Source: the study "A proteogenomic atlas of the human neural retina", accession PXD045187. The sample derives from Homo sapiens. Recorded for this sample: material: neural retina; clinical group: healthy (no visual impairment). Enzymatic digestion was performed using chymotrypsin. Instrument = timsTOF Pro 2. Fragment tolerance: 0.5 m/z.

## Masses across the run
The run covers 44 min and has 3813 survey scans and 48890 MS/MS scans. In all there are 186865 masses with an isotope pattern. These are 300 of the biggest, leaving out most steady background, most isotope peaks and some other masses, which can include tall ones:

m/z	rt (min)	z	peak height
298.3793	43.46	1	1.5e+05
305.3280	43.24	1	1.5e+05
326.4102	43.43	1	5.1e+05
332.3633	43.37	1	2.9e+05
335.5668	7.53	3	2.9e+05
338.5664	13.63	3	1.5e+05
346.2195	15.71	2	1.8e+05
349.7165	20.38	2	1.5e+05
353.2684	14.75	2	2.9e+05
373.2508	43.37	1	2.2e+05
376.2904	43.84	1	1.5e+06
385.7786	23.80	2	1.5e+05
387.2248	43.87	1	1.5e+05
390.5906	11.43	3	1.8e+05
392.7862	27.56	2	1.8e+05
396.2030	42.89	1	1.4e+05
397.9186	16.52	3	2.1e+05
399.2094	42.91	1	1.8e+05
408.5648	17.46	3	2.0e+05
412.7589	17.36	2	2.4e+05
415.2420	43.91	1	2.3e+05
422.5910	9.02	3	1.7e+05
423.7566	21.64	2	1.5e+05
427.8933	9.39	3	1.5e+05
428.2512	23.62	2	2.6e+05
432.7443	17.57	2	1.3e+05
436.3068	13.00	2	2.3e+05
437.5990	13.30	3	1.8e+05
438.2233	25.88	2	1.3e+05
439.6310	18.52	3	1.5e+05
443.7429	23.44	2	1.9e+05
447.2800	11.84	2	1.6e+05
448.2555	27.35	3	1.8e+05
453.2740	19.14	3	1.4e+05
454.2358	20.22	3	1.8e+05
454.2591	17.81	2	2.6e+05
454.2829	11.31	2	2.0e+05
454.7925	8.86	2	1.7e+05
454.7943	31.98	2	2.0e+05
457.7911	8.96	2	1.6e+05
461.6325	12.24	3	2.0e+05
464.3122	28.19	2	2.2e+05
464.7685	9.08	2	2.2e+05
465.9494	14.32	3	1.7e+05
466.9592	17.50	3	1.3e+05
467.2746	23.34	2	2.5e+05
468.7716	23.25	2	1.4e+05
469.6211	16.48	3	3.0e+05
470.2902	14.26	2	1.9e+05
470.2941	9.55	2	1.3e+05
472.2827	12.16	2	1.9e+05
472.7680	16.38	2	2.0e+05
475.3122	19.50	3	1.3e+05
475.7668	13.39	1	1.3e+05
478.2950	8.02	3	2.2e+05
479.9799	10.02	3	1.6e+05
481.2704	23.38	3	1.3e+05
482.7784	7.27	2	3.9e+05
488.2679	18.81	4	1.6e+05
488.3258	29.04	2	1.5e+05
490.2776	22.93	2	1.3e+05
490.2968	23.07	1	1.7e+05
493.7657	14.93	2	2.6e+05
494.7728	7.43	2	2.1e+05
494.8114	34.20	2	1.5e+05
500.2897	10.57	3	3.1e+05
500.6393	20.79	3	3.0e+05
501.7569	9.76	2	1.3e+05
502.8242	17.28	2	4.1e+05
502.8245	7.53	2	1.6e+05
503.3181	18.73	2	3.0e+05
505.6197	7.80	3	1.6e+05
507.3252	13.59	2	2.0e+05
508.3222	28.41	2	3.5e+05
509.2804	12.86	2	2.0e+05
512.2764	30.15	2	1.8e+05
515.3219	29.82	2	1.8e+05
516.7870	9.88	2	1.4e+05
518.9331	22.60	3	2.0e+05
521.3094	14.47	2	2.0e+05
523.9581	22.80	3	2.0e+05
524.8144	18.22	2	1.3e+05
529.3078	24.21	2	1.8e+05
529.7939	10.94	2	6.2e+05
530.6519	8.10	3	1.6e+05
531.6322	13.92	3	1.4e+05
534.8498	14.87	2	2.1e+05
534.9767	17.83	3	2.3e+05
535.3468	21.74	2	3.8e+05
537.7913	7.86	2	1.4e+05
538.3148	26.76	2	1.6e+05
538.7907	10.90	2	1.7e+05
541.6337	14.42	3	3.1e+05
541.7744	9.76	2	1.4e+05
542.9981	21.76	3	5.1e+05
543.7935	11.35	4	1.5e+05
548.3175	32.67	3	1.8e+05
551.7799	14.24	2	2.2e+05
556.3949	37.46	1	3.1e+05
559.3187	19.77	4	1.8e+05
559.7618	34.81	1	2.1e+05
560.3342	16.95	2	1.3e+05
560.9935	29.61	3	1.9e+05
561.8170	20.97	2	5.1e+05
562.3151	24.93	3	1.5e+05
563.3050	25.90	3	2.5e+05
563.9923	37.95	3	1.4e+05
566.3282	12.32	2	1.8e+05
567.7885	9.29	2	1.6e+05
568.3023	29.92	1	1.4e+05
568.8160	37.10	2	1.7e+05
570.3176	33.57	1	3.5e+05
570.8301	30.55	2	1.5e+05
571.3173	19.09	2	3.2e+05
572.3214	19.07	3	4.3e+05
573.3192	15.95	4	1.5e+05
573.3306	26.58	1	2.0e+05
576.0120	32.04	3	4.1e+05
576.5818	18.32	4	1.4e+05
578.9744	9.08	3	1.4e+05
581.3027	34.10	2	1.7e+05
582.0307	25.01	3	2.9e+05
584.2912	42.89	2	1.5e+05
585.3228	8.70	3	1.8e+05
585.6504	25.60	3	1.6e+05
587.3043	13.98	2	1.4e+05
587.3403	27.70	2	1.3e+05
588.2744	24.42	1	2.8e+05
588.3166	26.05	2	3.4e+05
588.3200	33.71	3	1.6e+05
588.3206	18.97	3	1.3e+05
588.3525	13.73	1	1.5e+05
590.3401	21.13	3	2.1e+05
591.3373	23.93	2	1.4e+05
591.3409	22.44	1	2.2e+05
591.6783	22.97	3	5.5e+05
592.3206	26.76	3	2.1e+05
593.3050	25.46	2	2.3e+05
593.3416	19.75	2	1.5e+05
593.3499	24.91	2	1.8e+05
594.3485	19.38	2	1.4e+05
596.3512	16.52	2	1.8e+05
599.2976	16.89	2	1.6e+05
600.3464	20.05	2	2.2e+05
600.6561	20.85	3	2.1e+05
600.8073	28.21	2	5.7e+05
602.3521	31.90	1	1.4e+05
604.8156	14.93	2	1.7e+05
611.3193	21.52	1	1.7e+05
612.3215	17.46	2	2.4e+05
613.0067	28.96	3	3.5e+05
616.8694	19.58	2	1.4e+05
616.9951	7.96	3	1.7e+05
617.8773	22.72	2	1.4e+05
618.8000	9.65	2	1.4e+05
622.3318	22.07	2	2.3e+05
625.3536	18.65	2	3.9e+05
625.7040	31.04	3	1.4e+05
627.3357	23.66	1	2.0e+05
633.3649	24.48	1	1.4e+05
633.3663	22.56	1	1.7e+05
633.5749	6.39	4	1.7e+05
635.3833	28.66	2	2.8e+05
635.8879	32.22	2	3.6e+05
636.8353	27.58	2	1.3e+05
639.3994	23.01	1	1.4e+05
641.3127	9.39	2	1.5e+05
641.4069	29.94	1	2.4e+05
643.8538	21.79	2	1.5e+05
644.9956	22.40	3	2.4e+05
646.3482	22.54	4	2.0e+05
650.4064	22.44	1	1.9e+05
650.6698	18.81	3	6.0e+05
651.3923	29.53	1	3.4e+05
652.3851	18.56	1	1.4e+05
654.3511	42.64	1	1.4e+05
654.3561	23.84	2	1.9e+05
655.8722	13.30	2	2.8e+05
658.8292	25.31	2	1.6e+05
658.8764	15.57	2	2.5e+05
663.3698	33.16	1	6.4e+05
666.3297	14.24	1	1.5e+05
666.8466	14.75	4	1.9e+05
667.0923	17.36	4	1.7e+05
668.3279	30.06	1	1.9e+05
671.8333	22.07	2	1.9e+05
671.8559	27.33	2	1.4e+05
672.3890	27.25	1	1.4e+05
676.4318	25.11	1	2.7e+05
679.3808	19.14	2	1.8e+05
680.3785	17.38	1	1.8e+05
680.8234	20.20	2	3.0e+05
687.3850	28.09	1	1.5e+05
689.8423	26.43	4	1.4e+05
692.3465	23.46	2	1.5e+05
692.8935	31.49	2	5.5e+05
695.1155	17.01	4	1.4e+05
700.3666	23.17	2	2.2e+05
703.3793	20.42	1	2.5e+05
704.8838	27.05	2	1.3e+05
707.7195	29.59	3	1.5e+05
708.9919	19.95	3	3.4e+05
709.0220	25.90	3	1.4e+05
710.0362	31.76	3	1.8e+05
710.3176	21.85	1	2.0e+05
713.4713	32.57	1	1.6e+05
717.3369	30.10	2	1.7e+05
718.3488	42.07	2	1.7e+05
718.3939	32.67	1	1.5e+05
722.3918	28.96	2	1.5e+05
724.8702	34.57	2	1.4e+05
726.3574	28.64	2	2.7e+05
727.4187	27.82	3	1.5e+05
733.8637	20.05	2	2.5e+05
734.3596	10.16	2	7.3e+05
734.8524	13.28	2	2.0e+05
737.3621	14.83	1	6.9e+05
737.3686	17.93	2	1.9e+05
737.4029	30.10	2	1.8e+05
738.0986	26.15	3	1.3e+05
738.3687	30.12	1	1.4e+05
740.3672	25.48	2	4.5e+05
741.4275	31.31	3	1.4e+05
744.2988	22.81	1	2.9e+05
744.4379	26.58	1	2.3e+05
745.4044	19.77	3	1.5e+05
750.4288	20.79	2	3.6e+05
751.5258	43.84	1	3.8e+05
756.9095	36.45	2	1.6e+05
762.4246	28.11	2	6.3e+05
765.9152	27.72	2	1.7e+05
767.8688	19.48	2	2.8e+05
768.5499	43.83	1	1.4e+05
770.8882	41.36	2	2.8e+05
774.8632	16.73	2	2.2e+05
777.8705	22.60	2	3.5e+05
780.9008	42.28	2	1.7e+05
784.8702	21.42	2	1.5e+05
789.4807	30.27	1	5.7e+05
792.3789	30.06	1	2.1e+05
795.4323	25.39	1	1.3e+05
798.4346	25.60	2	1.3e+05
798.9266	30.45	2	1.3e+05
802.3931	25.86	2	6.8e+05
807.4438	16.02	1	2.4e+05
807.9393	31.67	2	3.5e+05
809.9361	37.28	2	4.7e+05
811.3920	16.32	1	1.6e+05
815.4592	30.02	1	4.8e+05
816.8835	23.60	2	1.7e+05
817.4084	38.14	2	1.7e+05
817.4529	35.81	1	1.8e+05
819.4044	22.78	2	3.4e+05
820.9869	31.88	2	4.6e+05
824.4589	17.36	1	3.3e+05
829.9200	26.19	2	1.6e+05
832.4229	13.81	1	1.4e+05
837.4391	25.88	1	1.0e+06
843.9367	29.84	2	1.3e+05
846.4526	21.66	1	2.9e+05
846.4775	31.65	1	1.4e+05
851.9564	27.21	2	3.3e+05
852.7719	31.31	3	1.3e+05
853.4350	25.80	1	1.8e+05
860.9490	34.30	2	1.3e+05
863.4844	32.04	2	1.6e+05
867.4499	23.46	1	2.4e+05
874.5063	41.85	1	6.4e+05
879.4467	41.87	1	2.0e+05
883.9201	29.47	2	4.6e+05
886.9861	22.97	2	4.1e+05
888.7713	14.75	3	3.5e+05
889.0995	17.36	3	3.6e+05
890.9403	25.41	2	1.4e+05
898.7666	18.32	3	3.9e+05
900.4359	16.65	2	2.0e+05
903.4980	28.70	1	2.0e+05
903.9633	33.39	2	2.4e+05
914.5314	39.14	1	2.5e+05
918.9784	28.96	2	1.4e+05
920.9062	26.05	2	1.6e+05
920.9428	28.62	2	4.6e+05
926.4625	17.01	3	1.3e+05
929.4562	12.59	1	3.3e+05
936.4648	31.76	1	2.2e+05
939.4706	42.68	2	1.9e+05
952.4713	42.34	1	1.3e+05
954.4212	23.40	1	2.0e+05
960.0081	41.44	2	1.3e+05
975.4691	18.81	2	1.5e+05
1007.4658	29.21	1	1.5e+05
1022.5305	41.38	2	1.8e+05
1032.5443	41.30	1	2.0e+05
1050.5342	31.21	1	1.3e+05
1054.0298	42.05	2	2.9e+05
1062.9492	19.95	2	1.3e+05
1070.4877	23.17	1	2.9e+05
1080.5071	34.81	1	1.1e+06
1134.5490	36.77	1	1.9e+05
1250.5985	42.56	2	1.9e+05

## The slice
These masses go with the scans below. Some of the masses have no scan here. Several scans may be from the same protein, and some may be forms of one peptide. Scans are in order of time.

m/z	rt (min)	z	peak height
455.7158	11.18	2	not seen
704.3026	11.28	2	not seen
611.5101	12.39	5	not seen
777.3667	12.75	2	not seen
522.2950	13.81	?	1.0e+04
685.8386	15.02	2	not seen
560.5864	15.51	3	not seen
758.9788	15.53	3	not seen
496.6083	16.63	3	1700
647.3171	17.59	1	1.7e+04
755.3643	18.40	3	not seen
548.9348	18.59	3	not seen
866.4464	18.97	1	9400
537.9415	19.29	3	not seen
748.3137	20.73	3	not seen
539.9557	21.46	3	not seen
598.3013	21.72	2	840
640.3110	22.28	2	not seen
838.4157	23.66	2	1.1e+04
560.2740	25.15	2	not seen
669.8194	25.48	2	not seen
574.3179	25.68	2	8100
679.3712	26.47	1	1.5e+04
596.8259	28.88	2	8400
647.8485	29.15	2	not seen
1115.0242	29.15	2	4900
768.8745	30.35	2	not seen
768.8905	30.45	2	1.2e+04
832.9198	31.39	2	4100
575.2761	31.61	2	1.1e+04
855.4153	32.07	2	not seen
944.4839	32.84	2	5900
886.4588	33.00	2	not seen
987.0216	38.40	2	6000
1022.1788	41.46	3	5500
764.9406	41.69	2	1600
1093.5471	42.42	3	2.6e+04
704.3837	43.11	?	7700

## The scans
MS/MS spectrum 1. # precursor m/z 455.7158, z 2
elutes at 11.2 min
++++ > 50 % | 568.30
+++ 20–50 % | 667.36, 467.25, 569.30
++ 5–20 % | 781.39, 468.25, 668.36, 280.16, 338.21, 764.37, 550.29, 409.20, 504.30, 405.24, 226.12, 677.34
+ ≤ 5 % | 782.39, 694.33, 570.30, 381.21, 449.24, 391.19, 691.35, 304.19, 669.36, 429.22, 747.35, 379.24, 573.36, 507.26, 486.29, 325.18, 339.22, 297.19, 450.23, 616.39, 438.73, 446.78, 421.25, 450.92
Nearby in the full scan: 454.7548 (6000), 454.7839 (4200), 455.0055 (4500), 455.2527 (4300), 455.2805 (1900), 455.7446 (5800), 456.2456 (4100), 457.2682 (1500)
Proposed sequence: ENVTERY
How sure: near certain
Annotated peaks: 568.30 = y4 | 667.36 = y5 | 467.25 = y3 | 569.30 = y4 M+1 | 781.39 = y6 | 468.25 = y3 M+1 | 668.36 = y5 M+1 | 338.21 = y2 | 764.37 = y6-NH3 | 550.29 = y4-H2O | 226.12 = b2-H2O | 782.39 = y6 M+1 | 449.24 = y3-H2O | 391.19 = y6++ | 573.36 = b5 | 325.18 = b3-H2O | 446.78 = parent-H2O++

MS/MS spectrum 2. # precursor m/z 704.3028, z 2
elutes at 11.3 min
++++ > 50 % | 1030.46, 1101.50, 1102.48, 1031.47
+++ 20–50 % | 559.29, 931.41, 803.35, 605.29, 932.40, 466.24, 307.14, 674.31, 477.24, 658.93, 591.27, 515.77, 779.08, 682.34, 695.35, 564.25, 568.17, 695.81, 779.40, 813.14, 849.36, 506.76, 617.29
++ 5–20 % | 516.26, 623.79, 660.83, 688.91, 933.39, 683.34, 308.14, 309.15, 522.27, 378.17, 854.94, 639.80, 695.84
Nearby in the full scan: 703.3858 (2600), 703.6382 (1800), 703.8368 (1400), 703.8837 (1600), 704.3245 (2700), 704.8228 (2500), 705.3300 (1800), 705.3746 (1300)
Proposed sequence: KSDEVDEQVAC(+57.02)Q
How sure: near certain
Annotated peaks: 1030.46 = b9 | 1101.50 = b10 | 1102.48 = b10 M+1 | 1031.47 = b9 M+1 | 559.29 = b5 | 931.41 = b8 | 803.35 = b7 | 605.29 = y5 | 466.24 = b8++ | 307.14 = y2 | 674.31 = b6 | 477.24 = y4 | 515.77 = b9++ | 695.35 = parent-H2O++ | 849.36 = y7 | 378.17 = y3

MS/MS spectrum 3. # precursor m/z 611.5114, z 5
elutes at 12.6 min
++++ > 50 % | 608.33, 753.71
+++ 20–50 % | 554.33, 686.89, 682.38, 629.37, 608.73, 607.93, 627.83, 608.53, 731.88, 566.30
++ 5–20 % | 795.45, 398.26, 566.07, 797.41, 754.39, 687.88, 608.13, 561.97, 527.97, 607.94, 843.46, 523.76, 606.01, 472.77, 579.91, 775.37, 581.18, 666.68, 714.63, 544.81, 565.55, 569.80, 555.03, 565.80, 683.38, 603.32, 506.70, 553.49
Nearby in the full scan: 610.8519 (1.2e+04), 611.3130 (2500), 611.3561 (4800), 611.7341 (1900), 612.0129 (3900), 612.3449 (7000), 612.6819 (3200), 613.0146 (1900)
Proposed sequence: KAKRKTDRGTDDSPKDSQEDLQERHL
How sure: very likely
Annotated peaks: 753.71 = b20+++ | 554.33 = y4 | 686.89 = b12++ | 682.38 = y5 | 629.37 = b11++ | 607.93 = parent-H2O^5 | 795.45 = y6 | 683.38 = y5 M+1

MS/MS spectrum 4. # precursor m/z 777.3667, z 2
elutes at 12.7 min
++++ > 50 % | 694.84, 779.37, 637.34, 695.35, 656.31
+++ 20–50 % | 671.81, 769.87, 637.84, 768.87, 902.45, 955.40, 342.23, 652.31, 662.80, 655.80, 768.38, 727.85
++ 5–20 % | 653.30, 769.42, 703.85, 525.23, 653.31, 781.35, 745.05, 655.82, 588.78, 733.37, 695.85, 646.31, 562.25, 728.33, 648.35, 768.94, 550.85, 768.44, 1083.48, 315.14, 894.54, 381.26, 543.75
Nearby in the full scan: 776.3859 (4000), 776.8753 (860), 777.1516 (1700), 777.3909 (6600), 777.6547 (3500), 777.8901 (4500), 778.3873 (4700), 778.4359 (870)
Proposed sequence: VLEEKSSEKNEDF
How sure: near certain
Annotated peaks: 694.84 = b12++ | 637.34 = b11++ | 902.45 = b8 | 955.40 = y8 | 342.23 = b3 | 652.31 = y5 | 768.38 = parent-H2O++ | 727.85 = y12++ | 781.35 = y6 | 1083.48 = y9

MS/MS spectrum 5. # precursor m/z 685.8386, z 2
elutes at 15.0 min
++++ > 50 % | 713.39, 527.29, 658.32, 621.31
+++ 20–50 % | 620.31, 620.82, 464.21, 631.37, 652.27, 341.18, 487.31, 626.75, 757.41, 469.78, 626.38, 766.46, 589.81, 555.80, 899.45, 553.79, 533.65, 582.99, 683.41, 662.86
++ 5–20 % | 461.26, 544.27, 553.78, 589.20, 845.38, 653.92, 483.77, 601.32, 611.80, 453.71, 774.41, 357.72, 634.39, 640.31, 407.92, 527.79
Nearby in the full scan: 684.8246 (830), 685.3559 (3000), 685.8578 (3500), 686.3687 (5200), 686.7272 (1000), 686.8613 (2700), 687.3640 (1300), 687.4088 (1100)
Proposed sequence: no confident match

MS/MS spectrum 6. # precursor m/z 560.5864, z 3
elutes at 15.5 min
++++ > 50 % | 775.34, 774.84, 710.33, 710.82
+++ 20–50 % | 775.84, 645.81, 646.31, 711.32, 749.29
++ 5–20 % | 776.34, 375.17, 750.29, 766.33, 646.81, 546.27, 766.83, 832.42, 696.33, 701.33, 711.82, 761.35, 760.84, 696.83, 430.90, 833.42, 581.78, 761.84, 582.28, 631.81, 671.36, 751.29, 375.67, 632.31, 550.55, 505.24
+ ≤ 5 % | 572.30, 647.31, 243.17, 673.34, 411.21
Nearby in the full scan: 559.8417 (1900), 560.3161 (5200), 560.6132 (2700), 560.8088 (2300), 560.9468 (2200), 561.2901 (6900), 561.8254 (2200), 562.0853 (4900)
Proposed sequence: MREC(+57.02)GDVSRAQEEL
How sure: near certain
Annotated peaks: 774.84 = y13++ or b13++ | 710.33 = b12++ | 645.81 = b11++ | 749.29 = b6 | 375.17 = b6++ | 750.29 = b6 M+1 | 546.27 = b9++ | 832.42 = y7 | 701.33 = b12-H2O++ | 696.83 = y12++ | 581.78 = b10++ | 632.31 = y11++ | 572.30 = y5-NH3 | 243.17 = y2-H2O

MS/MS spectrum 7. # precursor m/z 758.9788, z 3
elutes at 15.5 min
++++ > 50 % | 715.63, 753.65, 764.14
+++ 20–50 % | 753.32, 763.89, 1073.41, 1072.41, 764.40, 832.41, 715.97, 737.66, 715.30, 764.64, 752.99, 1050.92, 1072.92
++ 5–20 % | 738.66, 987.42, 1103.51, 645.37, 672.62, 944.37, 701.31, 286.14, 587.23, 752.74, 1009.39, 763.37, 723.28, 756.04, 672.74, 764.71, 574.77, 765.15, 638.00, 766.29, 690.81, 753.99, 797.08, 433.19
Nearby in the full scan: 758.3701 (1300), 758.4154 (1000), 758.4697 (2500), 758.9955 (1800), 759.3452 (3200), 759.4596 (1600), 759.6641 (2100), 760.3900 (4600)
Proposed sequence: SSEEM(+15.99)M(+15.99)REC(+57.02)GDVSRAQEEL
How sure: very likely
Annotated peaks: 715.63 = b18+++ | 753.32 = parent-H2O+++ | 1072.41 = b18++ | 832.41 = y7 | 1050.92 = y17++ | 1103.51 = y10 | 701.31 = y17+++ | 286.14 = b3-H2O | 672.74 = b11++ | 433.19 = b4

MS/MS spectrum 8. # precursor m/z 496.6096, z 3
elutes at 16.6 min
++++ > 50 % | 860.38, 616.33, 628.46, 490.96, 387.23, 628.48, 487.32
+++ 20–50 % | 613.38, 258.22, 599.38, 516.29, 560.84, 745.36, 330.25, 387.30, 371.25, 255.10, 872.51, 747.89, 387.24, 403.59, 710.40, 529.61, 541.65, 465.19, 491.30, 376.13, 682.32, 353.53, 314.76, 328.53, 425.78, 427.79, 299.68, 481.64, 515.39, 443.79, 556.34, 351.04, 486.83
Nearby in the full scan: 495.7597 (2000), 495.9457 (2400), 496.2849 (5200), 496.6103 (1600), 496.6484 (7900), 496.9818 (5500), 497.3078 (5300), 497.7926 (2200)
Proposed sequence: RTEQTEDLKRVL
How sure: near certain
Annotated peaks: 860.38 = b7 | 616.33 = b5 | 628.46 = y5 | 490.96 = parent-H2O+++ | 487.32 = y8++ or b8++ | 258.22 = b2 | 745.36 = b6 | 387.30 = y3 | 872.51 = y7 | 515.39 = y4

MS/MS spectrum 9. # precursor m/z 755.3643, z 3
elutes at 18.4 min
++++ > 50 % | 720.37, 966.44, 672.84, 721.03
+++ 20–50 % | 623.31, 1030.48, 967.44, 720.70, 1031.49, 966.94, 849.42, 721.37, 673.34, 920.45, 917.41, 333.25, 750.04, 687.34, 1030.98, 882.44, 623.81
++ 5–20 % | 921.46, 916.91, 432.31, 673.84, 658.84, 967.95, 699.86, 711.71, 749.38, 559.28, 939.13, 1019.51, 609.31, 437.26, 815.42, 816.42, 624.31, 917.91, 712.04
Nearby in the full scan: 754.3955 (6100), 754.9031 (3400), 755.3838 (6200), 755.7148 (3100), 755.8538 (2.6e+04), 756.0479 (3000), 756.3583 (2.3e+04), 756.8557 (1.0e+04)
Proposed sequence: KWKSDEVDEQVAC(+57.02)QEVKVS
How sure: very likely
Annotated peaks: 966.44 = b16++ | 672.84 = b11++ | 623.31 = b10++ | 1030.48 = b17++ | 720.70 = b18+++ | 849.42 = y7 | 920.45 = y8 | 333.25 = y3 | 687.34 = y12-H2O++ or b17+++ | 921.46 = y8 M+1 | 916.91 = b15++ | 432.31 = y4 | 749.38 = parent-H2O+++ | 559.28 = b9++ | 1019.51 = y9 | 437.26 = b7++

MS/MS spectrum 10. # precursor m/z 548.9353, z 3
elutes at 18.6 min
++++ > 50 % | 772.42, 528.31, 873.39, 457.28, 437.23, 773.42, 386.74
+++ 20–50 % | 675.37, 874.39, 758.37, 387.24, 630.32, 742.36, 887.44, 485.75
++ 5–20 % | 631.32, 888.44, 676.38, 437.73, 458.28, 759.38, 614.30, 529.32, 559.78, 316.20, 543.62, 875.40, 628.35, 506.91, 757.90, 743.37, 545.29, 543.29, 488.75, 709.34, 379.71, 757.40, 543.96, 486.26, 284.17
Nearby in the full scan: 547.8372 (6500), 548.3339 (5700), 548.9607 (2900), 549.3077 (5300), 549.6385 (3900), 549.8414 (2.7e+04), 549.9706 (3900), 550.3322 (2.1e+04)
Proposed sequence: MQRDVQDPFAPRGQ
How sure: near certain
Annotated peaks: 772.42 = y7 | 528.31 = y5 | 873.39 = b7 | 457.28 = y4 | 437.23 = b7++ | 773.42 = y7 M+1 | 386.74 = y7++ | 675.37 = y6 | 874.39 = b7 M+1 | 758.37 = b6 | 630.32 = b5 | 887.44 = y8 | 485.75 = b8++ | 676.38 = y6 M+1 | 458.28 = y4 M+1 | 759.38 = b6 M+1 | 529.32 = y5 M+1 | 543.29 = parent-H2O+++ | 379.71 = b6++ | 757.40 = y13++

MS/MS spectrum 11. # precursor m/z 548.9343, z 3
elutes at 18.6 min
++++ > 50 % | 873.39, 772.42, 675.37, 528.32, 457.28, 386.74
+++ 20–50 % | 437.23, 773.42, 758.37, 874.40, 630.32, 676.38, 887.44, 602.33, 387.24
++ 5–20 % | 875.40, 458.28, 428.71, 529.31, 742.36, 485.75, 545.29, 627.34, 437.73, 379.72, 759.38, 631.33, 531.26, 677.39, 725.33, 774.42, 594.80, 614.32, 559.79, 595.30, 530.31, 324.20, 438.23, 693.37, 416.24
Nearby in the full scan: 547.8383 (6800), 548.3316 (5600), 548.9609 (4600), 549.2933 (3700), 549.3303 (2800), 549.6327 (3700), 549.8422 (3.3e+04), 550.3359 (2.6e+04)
Same precursor as scan 10 and at about the same time. Shared peaks include that scan's b7++, b8++, y4, y5, y6, y7, y7++ and y8.
Proposed sequence: MQRDVQDPFAPRGQ
How sure: near certain
Annotated peaks: 873.39 = b7 | 772.42 = y7 | 675.37 = y6 | 528.32 = y5 | 457.28 = y4 | 386.74 = y7++ | 437.23 = b7++ | 773.42 = y7 M+1 | 758.37 = b6 | 874.40 = b7 M+1 | 630.32 = b5 | 676.38 = y6 M+1 | 887.44 = y8 | 602.33 = a5 | 458.28 = y4 M+1 | 529.31 = y5 M+1 | 485.75 = b8++ | 379.72 = b6++ | 759.38 = b6 M+1 | 631.33 = b5 M+1 | 531.26 = b4 | 594.80 = b10++ | 693.37 = y12++ | 416.24 = b3

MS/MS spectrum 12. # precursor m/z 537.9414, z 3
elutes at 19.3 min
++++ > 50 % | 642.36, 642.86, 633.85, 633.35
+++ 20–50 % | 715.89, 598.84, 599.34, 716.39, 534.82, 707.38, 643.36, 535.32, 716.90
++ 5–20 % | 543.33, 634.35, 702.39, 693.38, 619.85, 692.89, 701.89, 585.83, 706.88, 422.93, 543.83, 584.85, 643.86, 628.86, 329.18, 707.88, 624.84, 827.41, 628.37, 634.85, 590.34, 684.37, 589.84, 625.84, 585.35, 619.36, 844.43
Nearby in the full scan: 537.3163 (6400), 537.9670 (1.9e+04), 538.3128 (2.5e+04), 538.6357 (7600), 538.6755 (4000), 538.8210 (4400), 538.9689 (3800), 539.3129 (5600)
Proposed sequence: NVIEPSFGLGRIM(+15.99)Y
How sure: toss-up
Annotated peaks: 642.36 = b12++ | 633.35 = b12-H2O++ | 715.89 = b13++ | 535.32 = b5-H2O | 585.83 = b11++ | 706.88 = b13-H2O++ | 422.93 = b8++ | 329.18 = y2 | 844.43 = b8

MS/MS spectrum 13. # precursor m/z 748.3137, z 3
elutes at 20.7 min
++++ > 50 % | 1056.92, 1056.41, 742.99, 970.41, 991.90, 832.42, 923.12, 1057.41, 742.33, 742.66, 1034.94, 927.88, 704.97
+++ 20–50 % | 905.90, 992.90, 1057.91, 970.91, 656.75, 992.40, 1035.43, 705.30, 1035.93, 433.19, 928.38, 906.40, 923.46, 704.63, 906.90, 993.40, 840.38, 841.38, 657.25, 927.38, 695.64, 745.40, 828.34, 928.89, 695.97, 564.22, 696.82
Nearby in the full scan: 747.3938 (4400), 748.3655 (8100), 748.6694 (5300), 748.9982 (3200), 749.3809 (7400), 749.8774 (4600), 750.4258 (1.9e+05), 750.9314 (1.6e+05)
Compared with scan 7, this peptide measures about 32.00 Da lighter. Recurring here: scan 7's b4 and y7. Shifted by that mass, divided by the ion's charge: scan 7's b11++ to 656.75, b18+++ to 704.97, y17++ to 1034.94.
Proposed sequence: SSEEMMREC(+57.02)GDVSRAQEEL
How sure: near certain
Annotated peaks: 1056.92 = b18++ | 970.41 = y16++ | 991.90 = b17++ | 832.42 = y7 | 742.33 = parent-H2O+++ | 1034.94 = y17++ | 927.88 = b16++ | 704.97 = b18+++ | 905.90 = y15++ | 656.75 = b11++ | 433.19 = b4 | 840.38 = y14++ | 745.40 = y6 | 564.22 = b5

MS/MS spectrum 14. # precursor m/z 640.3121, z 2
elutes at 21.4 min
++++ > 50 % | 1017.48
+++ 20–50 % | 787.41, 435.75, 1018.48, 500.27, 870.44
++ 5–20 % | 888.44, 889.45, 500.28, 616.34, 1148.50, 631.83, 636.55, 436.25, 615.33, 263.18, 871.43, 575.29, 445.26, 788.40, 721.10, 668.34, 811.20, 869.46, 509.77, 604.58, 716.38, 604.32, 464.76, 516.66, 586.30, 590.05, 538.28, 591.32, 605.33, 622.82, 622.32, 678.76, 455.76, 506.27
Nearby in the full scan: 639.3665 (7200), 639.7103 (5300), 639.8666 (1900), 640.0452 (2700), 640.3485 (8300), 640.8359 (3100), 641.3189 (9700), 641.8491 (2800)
Proposed sequence: VRTEETATEML
How sure: near certain
Annotated peaks: 1017.48 = b9 | 787.41 = b7 | 435.75 = b8-H2O++ | 1018.48 = b9 M+1 | 500.27 = b9-H2O++ | 870.44 = b8-H2O | 888.44 = b8 | 1148.50 = b10 | 615.33 = b5 | 263.18 = y2 | 788.40 = b7 M+1 | 716.38 = b6

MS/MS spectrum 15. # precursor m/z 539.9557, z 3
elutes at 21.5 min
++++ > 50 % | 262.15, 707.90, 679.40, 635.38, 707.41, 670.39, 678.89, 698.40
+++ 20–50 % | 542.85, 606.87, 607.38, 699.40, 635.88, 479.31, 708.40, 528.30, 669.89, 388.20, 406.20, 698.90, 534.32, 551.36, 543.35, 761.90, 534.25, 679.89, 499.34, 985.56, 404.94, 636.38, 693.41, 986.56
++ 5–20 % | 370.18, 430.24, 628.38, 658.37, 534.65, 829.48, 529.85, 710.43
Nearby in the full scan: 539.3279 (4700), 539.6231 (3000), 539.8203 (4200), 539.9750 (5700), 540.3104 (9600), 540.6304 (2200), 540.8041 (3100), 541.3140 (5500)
Proposed sequence: KEKLTAASVGVQGSGW
How sure: near certain
Annotated peaks: 262.15 = y2 | 635.38 = b13++ | 707.41 = b15++ | 678.89 = b14++ | 542.85 = b11++ | 606.87 = b12++ | 406.20 = y4 | 534.25 = y5 | 499.34 = b4 | 985.56 = b10 | 404.94 = b12+++ | 829.48 = b8

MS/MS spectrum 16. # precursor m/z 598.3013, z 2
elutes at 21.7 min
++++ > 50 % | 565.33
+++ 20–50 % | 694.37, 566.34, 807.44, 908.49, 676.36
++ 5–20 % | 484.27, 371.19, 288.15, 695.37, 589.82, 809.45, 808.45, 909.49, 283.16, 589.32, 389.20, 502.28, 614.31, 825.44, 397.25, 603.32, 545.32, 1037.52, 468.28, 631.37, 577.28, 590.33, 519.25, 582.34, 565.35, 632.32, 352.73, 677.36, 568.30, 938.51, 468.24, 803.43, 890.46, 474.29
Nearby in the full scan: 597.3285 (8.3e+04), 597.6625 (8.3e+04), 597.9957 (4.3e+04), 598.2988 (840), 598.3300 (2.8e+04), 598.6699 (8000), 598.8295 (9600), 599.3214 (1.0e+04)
Proposed sequence: TGETLEPAGAHL
How sure: near certain
Annotated peaks: 565.33 = y6 | 694.37 = y7 | 807.44 = y8 | 908.49 = y9 | 676.36 = y7-H2O | 484.27 = b5-H2O | 371.19 = b4-H2O | 288.15 = b3 | 695.37 = y7 M+1 | 808.45 = y8 M+1 | 283.16 = y6++ | 589.32 = parent-H2O++ | 389.20 = b4 | 502.28 = b5 | 614.31 = b6-NH3 | 397.25 = y4 | 603.32 = a6 | 1037.52 = y10 | 468.28 = y5 | 631.37 = b6 | 519.25 = y10++ | 677.36 = y7-H2O M+1 | 890.46 = y9-H2O | 474.29 = a5

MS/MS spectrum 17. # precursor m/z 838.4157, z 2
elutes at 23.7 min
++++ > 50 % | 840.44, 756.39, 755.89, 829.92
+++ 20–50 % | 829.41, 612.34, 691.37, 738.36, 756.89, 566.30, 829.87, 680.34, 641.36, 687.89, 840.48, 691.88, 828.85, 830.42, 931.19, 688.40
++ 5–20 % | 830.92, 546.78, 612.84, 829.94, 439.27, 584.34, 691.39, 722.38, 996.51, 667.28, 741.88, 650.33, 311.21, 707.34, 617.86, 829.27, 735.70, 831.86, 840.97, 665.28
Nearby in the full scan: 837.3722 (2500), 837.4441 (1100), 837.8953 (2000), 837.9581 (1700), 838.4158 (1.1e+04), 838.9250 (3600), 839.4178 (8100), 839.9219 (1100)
Proposed sequence: GPRKDLEEAGGLGTEF
How sure: near certain
Annotated peaks: 755.89 = b15++ | 829.41 = parent-H2O++ | 612.34 = b12++ | 691.37 = b14++ | 566.30 = y5 | 680.34 = y7 | 439.27 = b4 | 996.51 = b9 | 667.28 = b6 | 650.33 = b6-NH3 | 311.21 = b3

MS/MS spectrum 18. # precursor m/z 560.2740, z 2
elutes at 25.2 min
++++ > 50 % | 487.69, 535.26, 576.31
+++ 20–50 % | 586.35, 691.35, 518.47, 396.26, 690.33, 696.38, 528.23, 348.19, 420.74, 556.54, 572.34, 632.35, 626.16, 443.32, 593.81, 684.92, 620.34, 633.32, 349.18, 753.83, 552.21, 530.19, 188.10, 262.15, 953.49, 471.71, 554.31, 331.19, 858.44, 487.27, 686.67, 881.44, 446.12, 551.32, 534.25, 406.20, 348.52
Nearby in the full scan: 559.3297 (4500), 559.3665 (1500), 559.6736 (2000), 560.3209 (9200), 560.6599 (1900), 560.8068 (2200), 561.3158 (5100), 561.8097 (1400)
Relative to scan 15, the neutral mass is about 498.31 Da lighter. Shared peaks include that scan's y2, y4 and y5. Shifted by that mass: that scan's b8 to 331.19 (b4 here), b10 to 487.27 (b6 here).
Proposed sequence: TAASVGVQGSGW
How sure: near certain
Annotated peaks: 586.35 = b7 | 690.33 = y7 | 696.38 = b8-H2O | 633.32 = y6 | 349.18 = y3 | 188.10 = y1-NH3 | 262.15 = y2 | 331.19 = b4 | 858.44 = b10 | 487.27 = b6 | 551.32 = parent-H2O++ | 534.25 = y5 | 406.20 = y4

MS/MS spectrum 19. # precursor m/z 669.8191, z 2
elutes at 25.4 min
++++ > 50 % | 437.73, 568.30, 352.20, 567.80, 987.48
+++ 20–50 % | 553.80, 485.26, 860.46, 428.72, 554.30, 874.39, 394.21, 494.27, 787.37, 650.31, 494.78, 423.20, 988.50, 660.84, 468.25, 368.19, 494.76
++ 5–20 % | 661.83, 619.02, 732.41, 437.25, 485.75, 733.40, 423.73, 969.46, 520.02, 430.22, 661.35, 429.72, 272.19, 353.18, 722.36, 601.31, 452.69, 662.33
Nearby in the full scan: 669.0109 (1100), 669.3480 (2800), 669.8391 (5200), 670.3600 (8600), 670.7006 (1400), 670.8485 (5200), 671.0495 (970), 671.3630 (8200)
Proposed sequence: NGGGHINHSIFW
How sure: near certain
Annotated peaks: 437.73 = b9++ | 352.20 = y2 | 567.80 = b11++ | 987.48 = b10 | 874.39 = b9 | 394.21 = b8++ | 494.27 = b10++ | 787.37 = b8 | 650.31 = b7 | 423.20 = b5 | 988.50 = b10 M+1 | 660.84 = parent-H2O++ | 969.46 = b10-H2O | 353.18 = y2 M+1

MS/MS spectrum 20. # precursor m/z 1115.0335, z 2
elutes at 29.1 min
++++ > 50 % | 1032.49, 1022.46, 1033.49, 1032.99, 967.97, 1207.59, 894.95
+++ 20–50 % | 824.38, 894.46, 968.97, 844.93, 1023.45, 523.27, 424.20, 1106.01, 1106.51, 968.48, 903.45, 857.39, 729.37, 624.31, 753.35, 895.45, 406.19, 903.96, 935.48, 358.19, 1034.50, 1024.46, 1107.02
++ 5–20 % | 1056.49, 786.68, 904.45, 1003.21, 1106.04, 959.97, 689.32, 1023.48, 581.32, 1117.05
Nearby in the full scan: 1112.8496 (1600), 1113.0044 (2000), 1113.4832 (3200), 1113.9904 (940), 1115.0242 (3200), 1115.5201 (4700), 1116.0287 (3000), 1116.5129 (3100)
Proposed sequence: VLVSGNHDIGNTPTAETVEEF
How sure: near certain
Annotated peaks: 1032.49 = b20++ | 1022.46 = y9 | 967.97 = b19++ | 1207.59 = b12 | 824.38 = y7 | 1023.45 = y9 M+1 | 523.27 = y4 | 424.20 = y3 | 1106.01 = parent-H2O++ | 903.45 = b18++ | 624.31 = y5 | 753.35 = y6 | 406.19 = y3-H2O | 935.48 = b9 | 1056.49 = y20-H2O++ | 689.32 = b7-H2O

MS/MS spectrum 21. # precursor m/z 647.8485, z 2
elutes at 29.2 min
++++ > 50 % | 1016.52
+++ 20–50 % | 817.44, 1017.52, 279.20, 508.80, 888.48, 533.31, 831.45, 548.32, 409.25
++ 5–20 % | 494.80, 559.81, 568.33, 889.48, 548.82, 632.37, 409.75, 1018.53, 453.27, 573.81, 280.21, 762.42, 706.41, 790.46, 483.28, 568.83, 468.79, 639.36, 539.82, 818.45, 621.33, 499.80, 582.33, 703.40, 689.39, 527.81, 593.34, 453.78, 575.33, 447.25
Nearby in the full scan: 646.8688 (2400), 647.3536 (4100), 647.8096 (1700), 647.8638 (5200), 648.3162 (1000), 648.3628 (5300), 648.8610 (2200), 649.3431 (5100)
Proposed sequence: AGAPVHLGQGQFL
How sure: near certain
Annotated peaks: 1016.52 = b11 | 1017.52 = b11 M+1 | 279.20 = y2 | 508.80 = b11++ | 888.48 = b10 | 533.31 = b6 | 831.45 = b9 | 548.32 = y10++ | 889.48 = b10 M+1 | 762.42 = y7 | 499.80 = y9++ or b11-H2O++ | 582.33 = b12++ | 703.40 = b8 | 575.33 = y5-NH3 | 447.25 = y4-NH3

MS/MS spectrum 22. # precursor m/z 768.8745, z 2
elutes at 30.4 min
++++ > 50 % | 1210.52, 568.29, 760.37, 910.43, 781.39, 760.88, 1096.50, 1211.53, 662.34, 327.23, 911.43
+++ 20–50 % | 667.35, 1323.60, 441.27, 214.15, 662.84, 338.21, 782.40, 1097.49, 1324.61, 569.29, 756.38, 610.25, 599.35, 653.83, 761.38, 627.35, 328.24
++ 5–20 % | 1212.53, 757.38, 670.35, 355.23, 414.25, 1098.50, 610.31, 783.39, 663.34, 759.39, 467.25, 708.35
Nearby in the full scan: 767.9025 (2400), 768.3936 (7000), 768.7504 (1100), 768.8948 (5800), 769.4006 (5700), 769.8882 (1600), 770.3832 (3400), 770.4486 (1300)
Against scan 1, the neutral mass is about 626.32 Da heavier. The peaks in common include that scan's y2, y3, y4, y5 and y6.
Proposed sequence: NVINWENVTERY
How sure: near certain
Annotated peaks: 1210.52 = y9 | 568.29 = y4 | 910.43 = y7 | 781.39 = y6 | 1096.50 = y8 | 1211.53 = y9 M+1 | 662.34 = y10++ | 327.23 = b3 | 911.43 = y7 M+1 | 667.35 = y5 | 1323.60 = y10 | 441.27 = b4 | 214.15 = b2 | 338.21 = y2 | 782.40 = y6 M+1 | 1097.49 = y8 M+1 | 1324.61 = y10 M+1 | 569.29 = y4 M+1 | 756.38 = b6 | 610.25 = b5-NH3 | 599.35 = a5 | 627.35 = b5 | 467.25 = y3

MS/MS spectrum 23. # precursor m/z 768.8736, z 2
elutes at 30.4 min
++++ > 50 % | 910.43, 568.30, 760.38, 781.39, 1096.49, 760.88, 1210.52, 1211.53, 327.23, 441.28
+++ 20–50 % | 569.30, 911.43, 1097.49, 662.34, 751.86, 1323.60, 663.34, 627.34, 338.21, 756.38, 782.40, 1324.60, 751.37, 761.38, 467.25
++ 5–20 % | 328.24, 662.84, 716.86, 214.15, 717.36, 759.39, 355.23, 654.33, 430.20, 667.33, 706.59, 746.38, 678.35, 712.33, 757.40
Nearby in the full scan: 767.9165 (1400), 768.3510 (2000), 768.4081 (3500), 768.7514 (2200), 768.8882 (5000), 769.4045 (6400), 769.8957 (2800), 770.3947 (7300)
The same precursor as scan 22 and at about the same time. Recurring here: that scan's y4, y5, y6, y7, y8, y9, y10 and y10++.
Proposed sequence: NVINWENVTERY
How sure: near certain
Annotated peaks: 910.43 = y7 | 568.30 = y4 | 781.39 = y6 | 1096.49 = y8 | 1210.52 = y9 | 327.23 = b3 | 441.28 = b4 | 569.30 = y4 M+1 | 911.43 = y7 M+1 | 1097.49 = y8 M+1 | 662.34 = y10++ | 1323.60 = y10 | 627.34 = b5 | 338.21 = y2 | 756.38 = b6 | 782.40 = y6 M+1 | 1324.60 = y10 M+1 | 467.25 = y3 | 214.15 = b2 | 667.33 = y5 | 678.35 = b11++ | 712.33 = y11++ | 757.40 = b6 M+1

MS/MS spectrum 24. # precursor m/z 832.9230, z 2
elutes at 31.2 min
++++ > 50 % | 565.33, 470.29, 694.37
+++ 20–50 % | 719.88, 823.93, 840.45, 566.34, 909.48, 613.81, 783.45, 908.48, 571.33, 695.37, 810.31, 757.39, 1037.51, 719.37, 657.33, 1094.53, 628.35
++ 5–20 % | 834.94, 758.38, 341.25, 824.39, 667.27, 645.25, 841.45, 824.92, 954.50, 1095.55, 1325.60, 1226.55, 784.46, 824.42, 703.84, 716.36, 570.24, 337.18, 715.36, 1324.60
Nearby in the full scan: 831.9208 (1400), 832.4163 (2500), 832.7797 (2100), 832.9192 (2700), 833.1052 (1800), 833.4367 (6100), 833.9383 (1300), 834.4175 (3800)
Compared with scan 16, this peptide measures about 469.24 Da heavier. Recurring here: that scan's y6, y7, y9 and y10. Moved by the same mass: scan 16's b3 to 757.39 (b7 here).
Proposed sequence: NILETGETLEPAGAHL
How sure: near certain
Annotated peaks: 565.33 = y6 | 470.29 = b4 | 694.37 = y7 | 823.93 = parent-H2O++ | 840.45 = b8-H2O | 566.34 = y6 M+1 | 908.48 = y9 | 571.33 = b5 | 695.37 = y7 M+1 | 757.39 = b7 | 1037.51 = y10 | 719.37 = y14++ | 1094.53 = y11 | 628.35 = b6 | 341.25 = b3 | 954.50 = b9-NH3 | 1095.55 = y11 M+1 | 1325.60 = b13 | 1324.60 = y13

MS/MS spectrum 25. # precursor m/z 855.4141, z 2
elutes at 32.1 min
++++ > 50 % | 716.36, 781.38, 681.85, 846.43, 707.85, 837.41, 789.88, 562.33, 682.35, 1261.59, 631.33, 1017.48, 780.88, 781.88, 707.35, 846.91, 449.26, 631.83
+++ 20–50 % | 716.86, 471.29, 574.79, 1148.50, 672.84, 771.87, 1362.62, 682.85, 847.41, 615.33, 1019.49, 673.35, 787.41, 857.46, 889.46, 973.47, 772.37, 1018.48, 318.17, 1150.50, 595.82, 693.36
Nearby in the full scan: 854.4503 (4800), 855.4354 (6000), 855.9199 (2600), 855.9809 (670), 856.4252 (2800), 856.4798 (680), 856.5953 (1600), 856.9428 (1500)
Relative to scan 14, this peptide measures about 430.20 Da heavier. Shared peaks include scan 14's b5, b6, b7, b9 and b10. Shifted by that mass: that scan's y2 to 693.36 (y6 here).
Proposed sequence: VRTEETATEMLTSEL
How sure: near certain
Annotated peaks: 716.36 = b6 | 681.85 = b12++ | 846.43 = parent-H2O++ | 789.88 = b14++ | 562.33 = y5 | 1261.59 = b11 | 631.33 = b11++ | 1017.48 = b9 | 449.26 = y4 | 574.79 = b10++ | 1148.50 = b10 | 1362.62 = b12 | 615.33 = b5 | 787.41 = b7 | 1018.48 = b9 M+1 | 693.36 = y6

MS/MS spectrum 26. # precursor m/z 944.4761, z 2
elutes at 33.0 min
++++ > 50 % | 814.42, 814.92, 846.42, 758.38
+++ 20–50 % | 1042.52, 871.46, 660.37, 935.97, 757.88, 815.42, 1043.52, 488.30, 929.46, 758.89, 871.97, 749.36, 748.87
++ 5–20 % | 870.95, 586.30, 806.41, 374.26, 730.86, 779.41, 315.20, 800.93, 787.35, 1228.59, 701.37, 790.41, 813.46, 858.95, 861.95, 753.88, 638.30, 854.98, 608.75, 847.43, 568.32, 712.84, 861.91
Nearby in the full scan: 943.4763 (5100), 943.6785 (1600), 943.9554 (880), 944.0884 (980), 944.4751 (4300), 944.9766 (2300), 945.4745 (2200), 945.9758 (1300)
Proposed sequence: TAAAEEEKVLGETANILE
How sure: very likely
Annotated peaks: 814.42 = b16++ | 846.42 = y8 | 1042.52 = b10 | 660.37 = y6 | 935.97 = parent-H2O++ | 757.88 = b15++ | 1043.52 = b10 M+1 | 488.30 = y4 | 929.46 = b9 | 870.95 = b17++ | 374.26 = y3 | 315.20 = b4 | 787.35 = y14++ | 1228.59 = b12 | 813.46 = b8-NH3 | 847.43 = y8 M+1

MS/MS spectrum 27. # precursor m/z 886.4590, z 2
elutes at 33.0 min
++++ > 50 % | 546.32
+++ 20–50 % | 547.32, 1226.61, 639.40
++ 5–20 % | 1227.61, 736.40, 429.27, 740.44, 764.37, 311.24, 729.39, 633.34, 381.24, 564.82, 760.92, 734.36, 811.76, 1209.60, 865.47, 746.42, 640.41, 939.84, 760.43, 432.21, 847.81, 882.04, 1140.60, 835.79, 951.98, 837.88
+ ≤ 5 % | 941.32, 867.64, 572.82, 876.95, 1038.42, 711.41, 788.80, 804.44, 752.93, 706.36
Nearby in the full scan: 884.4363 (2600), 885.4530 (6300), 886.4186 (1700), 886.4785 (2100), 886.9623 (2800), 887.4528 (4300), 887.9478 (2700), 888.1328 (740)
Proposed sequence: NVKSPITGNDLSPPVSF
How sure: very likely
Annotated peaks: 546.32 = y5 | 547.32 = y5 M+1 | 1226.61 = b12 | 639.40 = b6 | 1227.61 = b12 M+1 | 429.27 = b4 | 740.44 = b7 | 729.39 = y7-NH3 | 633.34 = y6 | 1209.60 = b12-NH3 | 746.42 = y7 | 640.41 = b6 M+1 | 432.21 = y4-NH3

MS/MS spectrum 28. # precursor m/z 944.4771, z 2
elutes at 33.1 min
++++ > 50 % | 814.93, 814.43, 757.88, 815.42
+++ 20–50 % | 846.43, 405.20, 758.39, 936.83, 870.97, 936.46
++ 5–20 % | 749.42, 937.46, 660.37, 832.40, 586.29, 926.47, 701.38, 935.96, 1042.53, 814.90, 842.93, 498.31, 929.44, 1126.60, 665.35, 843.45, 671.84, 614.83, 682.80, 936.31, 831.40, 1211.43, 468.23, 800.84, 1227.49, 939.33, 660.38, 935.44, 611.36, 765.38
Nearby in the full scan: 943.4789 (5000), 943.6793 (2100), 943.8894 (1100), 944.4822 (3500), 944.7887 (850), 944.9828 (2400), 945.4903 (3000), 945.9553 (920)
Same precursor as scan 26 and at about the same time. Shared peaks include scan 26's b9, b10, b15++, b16++, y6 and y8.
Proposed sequence: TAAAEEEKVLGETANILE
How sure: very likely
Annotated peaks: 814.43 = b16++ | 757.88 = b15++ | 846.43 = y8 | 660.37 = y6 | 1042.53 = b10 | 929.44 = b9 | 935.44 = parent-H2O++

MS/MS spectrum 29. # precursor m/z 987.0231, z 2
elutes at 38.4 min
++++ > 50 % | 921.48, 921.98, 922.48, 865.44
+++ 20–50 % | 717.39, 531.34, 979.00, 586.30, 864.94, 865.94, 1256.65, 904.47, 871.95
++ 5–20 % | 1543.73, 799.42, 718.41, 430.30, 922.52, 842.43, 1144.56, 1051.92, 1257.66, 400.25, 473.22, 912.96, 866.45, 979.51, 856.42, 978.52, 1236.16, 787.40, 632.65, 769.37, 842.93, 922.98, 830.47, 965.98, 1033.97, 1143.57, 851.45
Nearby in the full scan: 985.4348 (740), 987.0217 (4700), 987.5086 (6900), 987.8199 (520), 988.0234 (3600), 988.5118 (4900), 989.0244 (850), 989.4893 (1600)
Proposed sequence: TLTAAAEEEKVLGETANIL
How sure: very likely
Annotated peaks: 921.48 = b18++ | 717.39 = y7 | 531.34 = y5 | 979.00 = parent-NH3++ | 864.94 = b17++ | 1256.65 = b12 | 1543.73 = b15 | 718.41 = y7 M+1 | 430.30 = y4 | 1257.66 = b12 M+1 | 787.40 = b8 | 769.37 = b8-H2O | 830.47 = y8 | 1143.57 = b11

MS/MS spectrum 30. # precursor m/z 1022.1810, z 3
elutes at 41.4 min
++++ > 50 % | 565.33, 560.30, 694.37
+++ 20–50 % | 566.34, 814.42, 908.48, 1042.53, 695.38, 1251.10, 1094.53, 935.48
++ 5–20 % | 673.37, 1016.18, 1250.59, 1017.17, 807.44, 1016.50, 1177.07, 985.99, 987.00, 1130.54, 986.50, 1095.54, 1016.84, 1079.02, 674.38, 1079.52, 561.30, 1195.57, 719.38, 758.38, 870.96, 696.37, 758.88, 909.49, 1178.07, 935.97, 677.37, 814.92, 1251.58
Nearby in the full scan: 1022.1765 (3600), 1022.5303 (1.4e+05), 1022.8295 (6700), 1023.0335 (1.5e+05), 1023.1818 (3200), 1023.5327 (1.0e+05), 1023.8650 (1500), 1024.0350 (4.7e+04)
Relative to scan 26, the neutral mass is about 1176.58 Da heavier. Recurring here: scan 26's b10, b16++ and b17++.
Proposed sequence: TAAAEEEKVLGETANILETGETLEPAGAHL
How sure: very likely
Annotated peaks: 565.33 = y6 | 694.37 = y7 | 566.34 = y6 M+1 | 814.42 = b16++ | 908.48 = y9 | 1042.53 = b10 | 695.38 = y7 M+1 | 1251.10 = b24++ | 1094.53 = y11 | 935.48 = b18++ | 1016.18 = parent-H2O+++ | 807.44 = y8 | 1177.07 = b23-H2O++ | 985.99 = b19++ | 1095.54 = y11 M+1 | 1079.02 = b21++ | 1195.57 = y12 | 719.38 = y14++ | 870.96 = b17++ | 909.49 = y9 M+1

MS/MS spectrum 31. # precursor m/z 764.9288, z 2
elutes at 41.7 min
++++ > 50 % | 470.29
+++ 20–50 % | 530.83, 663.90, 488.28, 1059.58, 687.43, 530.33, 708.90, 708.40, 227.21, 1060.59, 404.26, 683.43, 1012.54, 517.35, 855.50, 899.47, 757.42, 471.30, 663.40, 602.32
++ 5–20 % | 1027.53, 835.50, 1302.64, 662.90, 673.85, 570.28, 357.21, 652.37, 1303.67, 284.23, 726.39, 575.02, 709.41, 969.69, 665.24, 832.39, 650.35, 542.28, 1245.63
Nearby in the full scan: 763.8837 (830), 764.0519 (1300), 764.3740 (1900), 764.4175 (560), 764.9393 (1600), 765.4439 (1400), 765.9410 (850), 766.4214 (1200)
Proposed sequence: ILGADPQFGLIKAW
How sure: near certain
Annotated peaks: 470.29 = b5 | 1059.58 = y9 | 687.43 = y6 | 530.33 = y9++ | 708.40 = y13++ | 227.21 = b2 | 1060.59 = y9 M+1 | 404.26 = y3 | 1012.54 = b10 | 517.35 = y4 | 899.47 = b9 | 471.30 = b5 M+1 | 1302.64 = y12 | 662.90 = b13++ | 1303.67 = y12 M+1 | 284.23 = b3 | 1245.63 = y11

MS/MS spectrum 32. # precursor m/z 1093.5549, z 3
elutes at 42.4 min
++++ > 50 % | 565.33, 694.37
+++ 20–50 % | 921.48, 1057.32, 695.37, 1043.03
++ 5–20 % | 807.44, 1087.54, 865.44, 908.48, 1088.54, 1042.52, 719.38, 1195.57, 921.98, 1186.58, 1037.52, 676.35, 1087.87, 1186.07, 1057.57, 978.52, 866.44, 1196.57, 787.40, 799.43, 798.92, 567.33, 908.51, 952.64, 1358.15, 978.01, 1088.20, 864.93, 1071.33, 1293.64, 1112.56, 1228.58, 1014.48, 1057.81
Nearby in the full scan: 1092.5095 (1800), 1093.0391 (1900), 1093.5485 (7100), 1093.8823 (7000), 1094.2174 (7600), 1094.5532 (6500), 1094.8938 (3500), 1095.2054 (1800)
Compared with scan 30, this peptide measures about 214.12 Da heavier. The peaks in common include scan 30's y6, y7, y8, y9, y12 and y14++. Shifted by that mass, divided by the ion's charge: that scan's b16++ to 921.48 (b18++ here), b17++ to 978.52 (b19++ here), b18++ to 1043.03 (b20++ here), b21++ to 1186.58 (b23++ here), b24++ to 1358.15 (b26++ here).
Proposed sequence: TLTAAAEEEKVLGETANILETGETLEPAGAHL
How sure: very likely
Annotated peaks: 565.33 = y6 | 694.37 = y7 | 921.48 = b18++ | 695.37 = y7 M+1 | 1043.03 = b20++ | 807.44 = y8 | 1087.54 = parent-H2O+++ | 908.48 = y9 | 719.38 = y14++ | 1195.57 = y12 | 1186.58 = b23++ | 1037.52 = y10 | 676.35 = y7-H2O | 978.52 = b19++ | 1196.57 = y12 M+1 | 787.40 = b8 | 798.92 = b16-H2O++ | 1358.15 = b26++ | 864.93 = b17++ | 1293.64 = b25++ | 1112.56 = b22-H2O++

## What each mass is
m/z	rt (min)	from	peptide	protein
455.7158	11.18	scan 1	ENVTERY	SOD2
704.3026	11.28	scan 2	KSDEVDEQVAC(+57.02)Q	AKAP12
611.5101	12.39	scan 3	KAKRKTDRGTDDSPKDSQEDLQERHL	TCEAL3 (or a close relative)
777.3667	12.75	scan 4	VLEEKSSEKNEDF	AKAP12
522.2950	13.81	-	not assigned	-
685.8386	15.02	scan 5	not assigned	-
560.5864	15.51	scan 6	MREC(+57.02)GDVSRAQEEL	TCEAL3 (or a close relative)
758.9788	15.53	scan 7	SSEEM(+15.99)M(+15.99)REC(+57.02)GDVSRAQEEL	TCEAL3 (or a close relative)
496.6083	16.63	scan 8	RTEQTEDLKRVL	CPPED1
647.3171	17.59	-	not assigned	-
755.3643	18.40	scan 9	KWKSDEVDEQVAC(+57.02)QEVKVS	AKAP12
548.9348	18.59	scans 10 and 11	MQRDVQDPFAPRGQ	TCEAL3 (or a close relative)
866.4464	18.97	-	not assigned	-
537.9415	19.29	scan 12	NVIEPSFGLGRIM(+15.99)Y (only a guess)	GARS1, if the peptide is right
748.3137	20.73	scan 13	SSEEMMREC(+57.02)GDVSRAQEEL	TCEAL3 (or a close relative)
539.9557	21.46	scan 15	KEKLTAASVGVQGSGW	SOD2
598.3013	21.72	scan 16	TGETLEPAGAHL	AKAP12
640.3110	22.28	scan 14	VRTEETATEML	AKAP12
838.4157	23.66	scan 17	GPRKDLEEAGGLGTEF	NES
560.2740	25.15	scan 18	TAASVGVQGSGW	SOD2
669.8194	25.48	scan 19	NGGGHINHSIFW	SOD2
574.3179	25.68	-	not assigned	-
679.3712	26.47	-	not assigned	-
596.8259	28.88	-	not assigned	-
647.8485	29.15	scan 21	AGAPVHLGQGQFL	NES
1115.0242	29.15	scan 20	VLVSGNHDIGNTPTAETVEEF	CPPED1
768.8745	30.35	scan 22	NVINWENVTERY	SOD2
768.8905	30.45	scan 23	NVINWENVTERY	SOD2
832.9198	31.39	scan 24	NILETGETLEPAGAHL	AKAP12
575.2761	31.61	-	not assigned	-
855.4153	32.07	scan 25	VRTEETATEMLTSEL	AKAP12
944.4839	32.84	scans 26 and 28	TAAAEEEKVLGETANILE	AKAP12
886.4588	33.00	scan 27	NVKSPITGNDLSPPVSF	GARS1
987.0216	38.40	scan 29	TLTAAAEEEKVLGETANIL	AKAP12
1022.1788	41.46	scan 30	TAAAEEEKVLGETANILETGETLEPAGAHL	AKAP12
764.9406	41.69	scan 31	ILGADPQFGLIKAW	CPPED1
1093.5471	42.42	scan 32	TLTAAAEEEKVLGETANILETGETLEPAGAHL	AKAP12
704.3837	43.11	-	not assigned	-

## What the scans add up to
- Scans 1, 15, 18, 19, 22 and 23: 5 peptides of Superoxide dismutase [Mn], mitochondrial (SOD2, P04179). These scans cover residues 91-102, 132-147 and 206-217 of its 222 residues.
- Scans 2, 4, 9, 14, 16, 24, 25, 26, 28, 29, 30 and 32: 11 peptides of A-kinase anchor protein 12 (AKAP12, Q02952). These scans cover residues 1420-1464, 1509-1527 and 1562-1576 of its 1782 residues.
- Scans 3, 6, 7, 10, 11 and 13: 4 peptides of Transcription elongation factor A protein-like 3 (TCEAL3, Q969E4). These scans cover residues 109-153 and 165-178 of its 200 residues. Each could also come from a close relative.
- Scans 8, 20 and 31: 3 peptides of Serine/threonine-protein phosphatase CPPED1 (CPPED1, Q9BRF8). These scans cover residues 36-49, 101-112 and 122-142 of its 314 residues.
- Scans 17 and 21: 2 peptides of Nestin (NES, P48681). These scans cover residues 1139-1154 and 1592-1604 of its 1621 residues.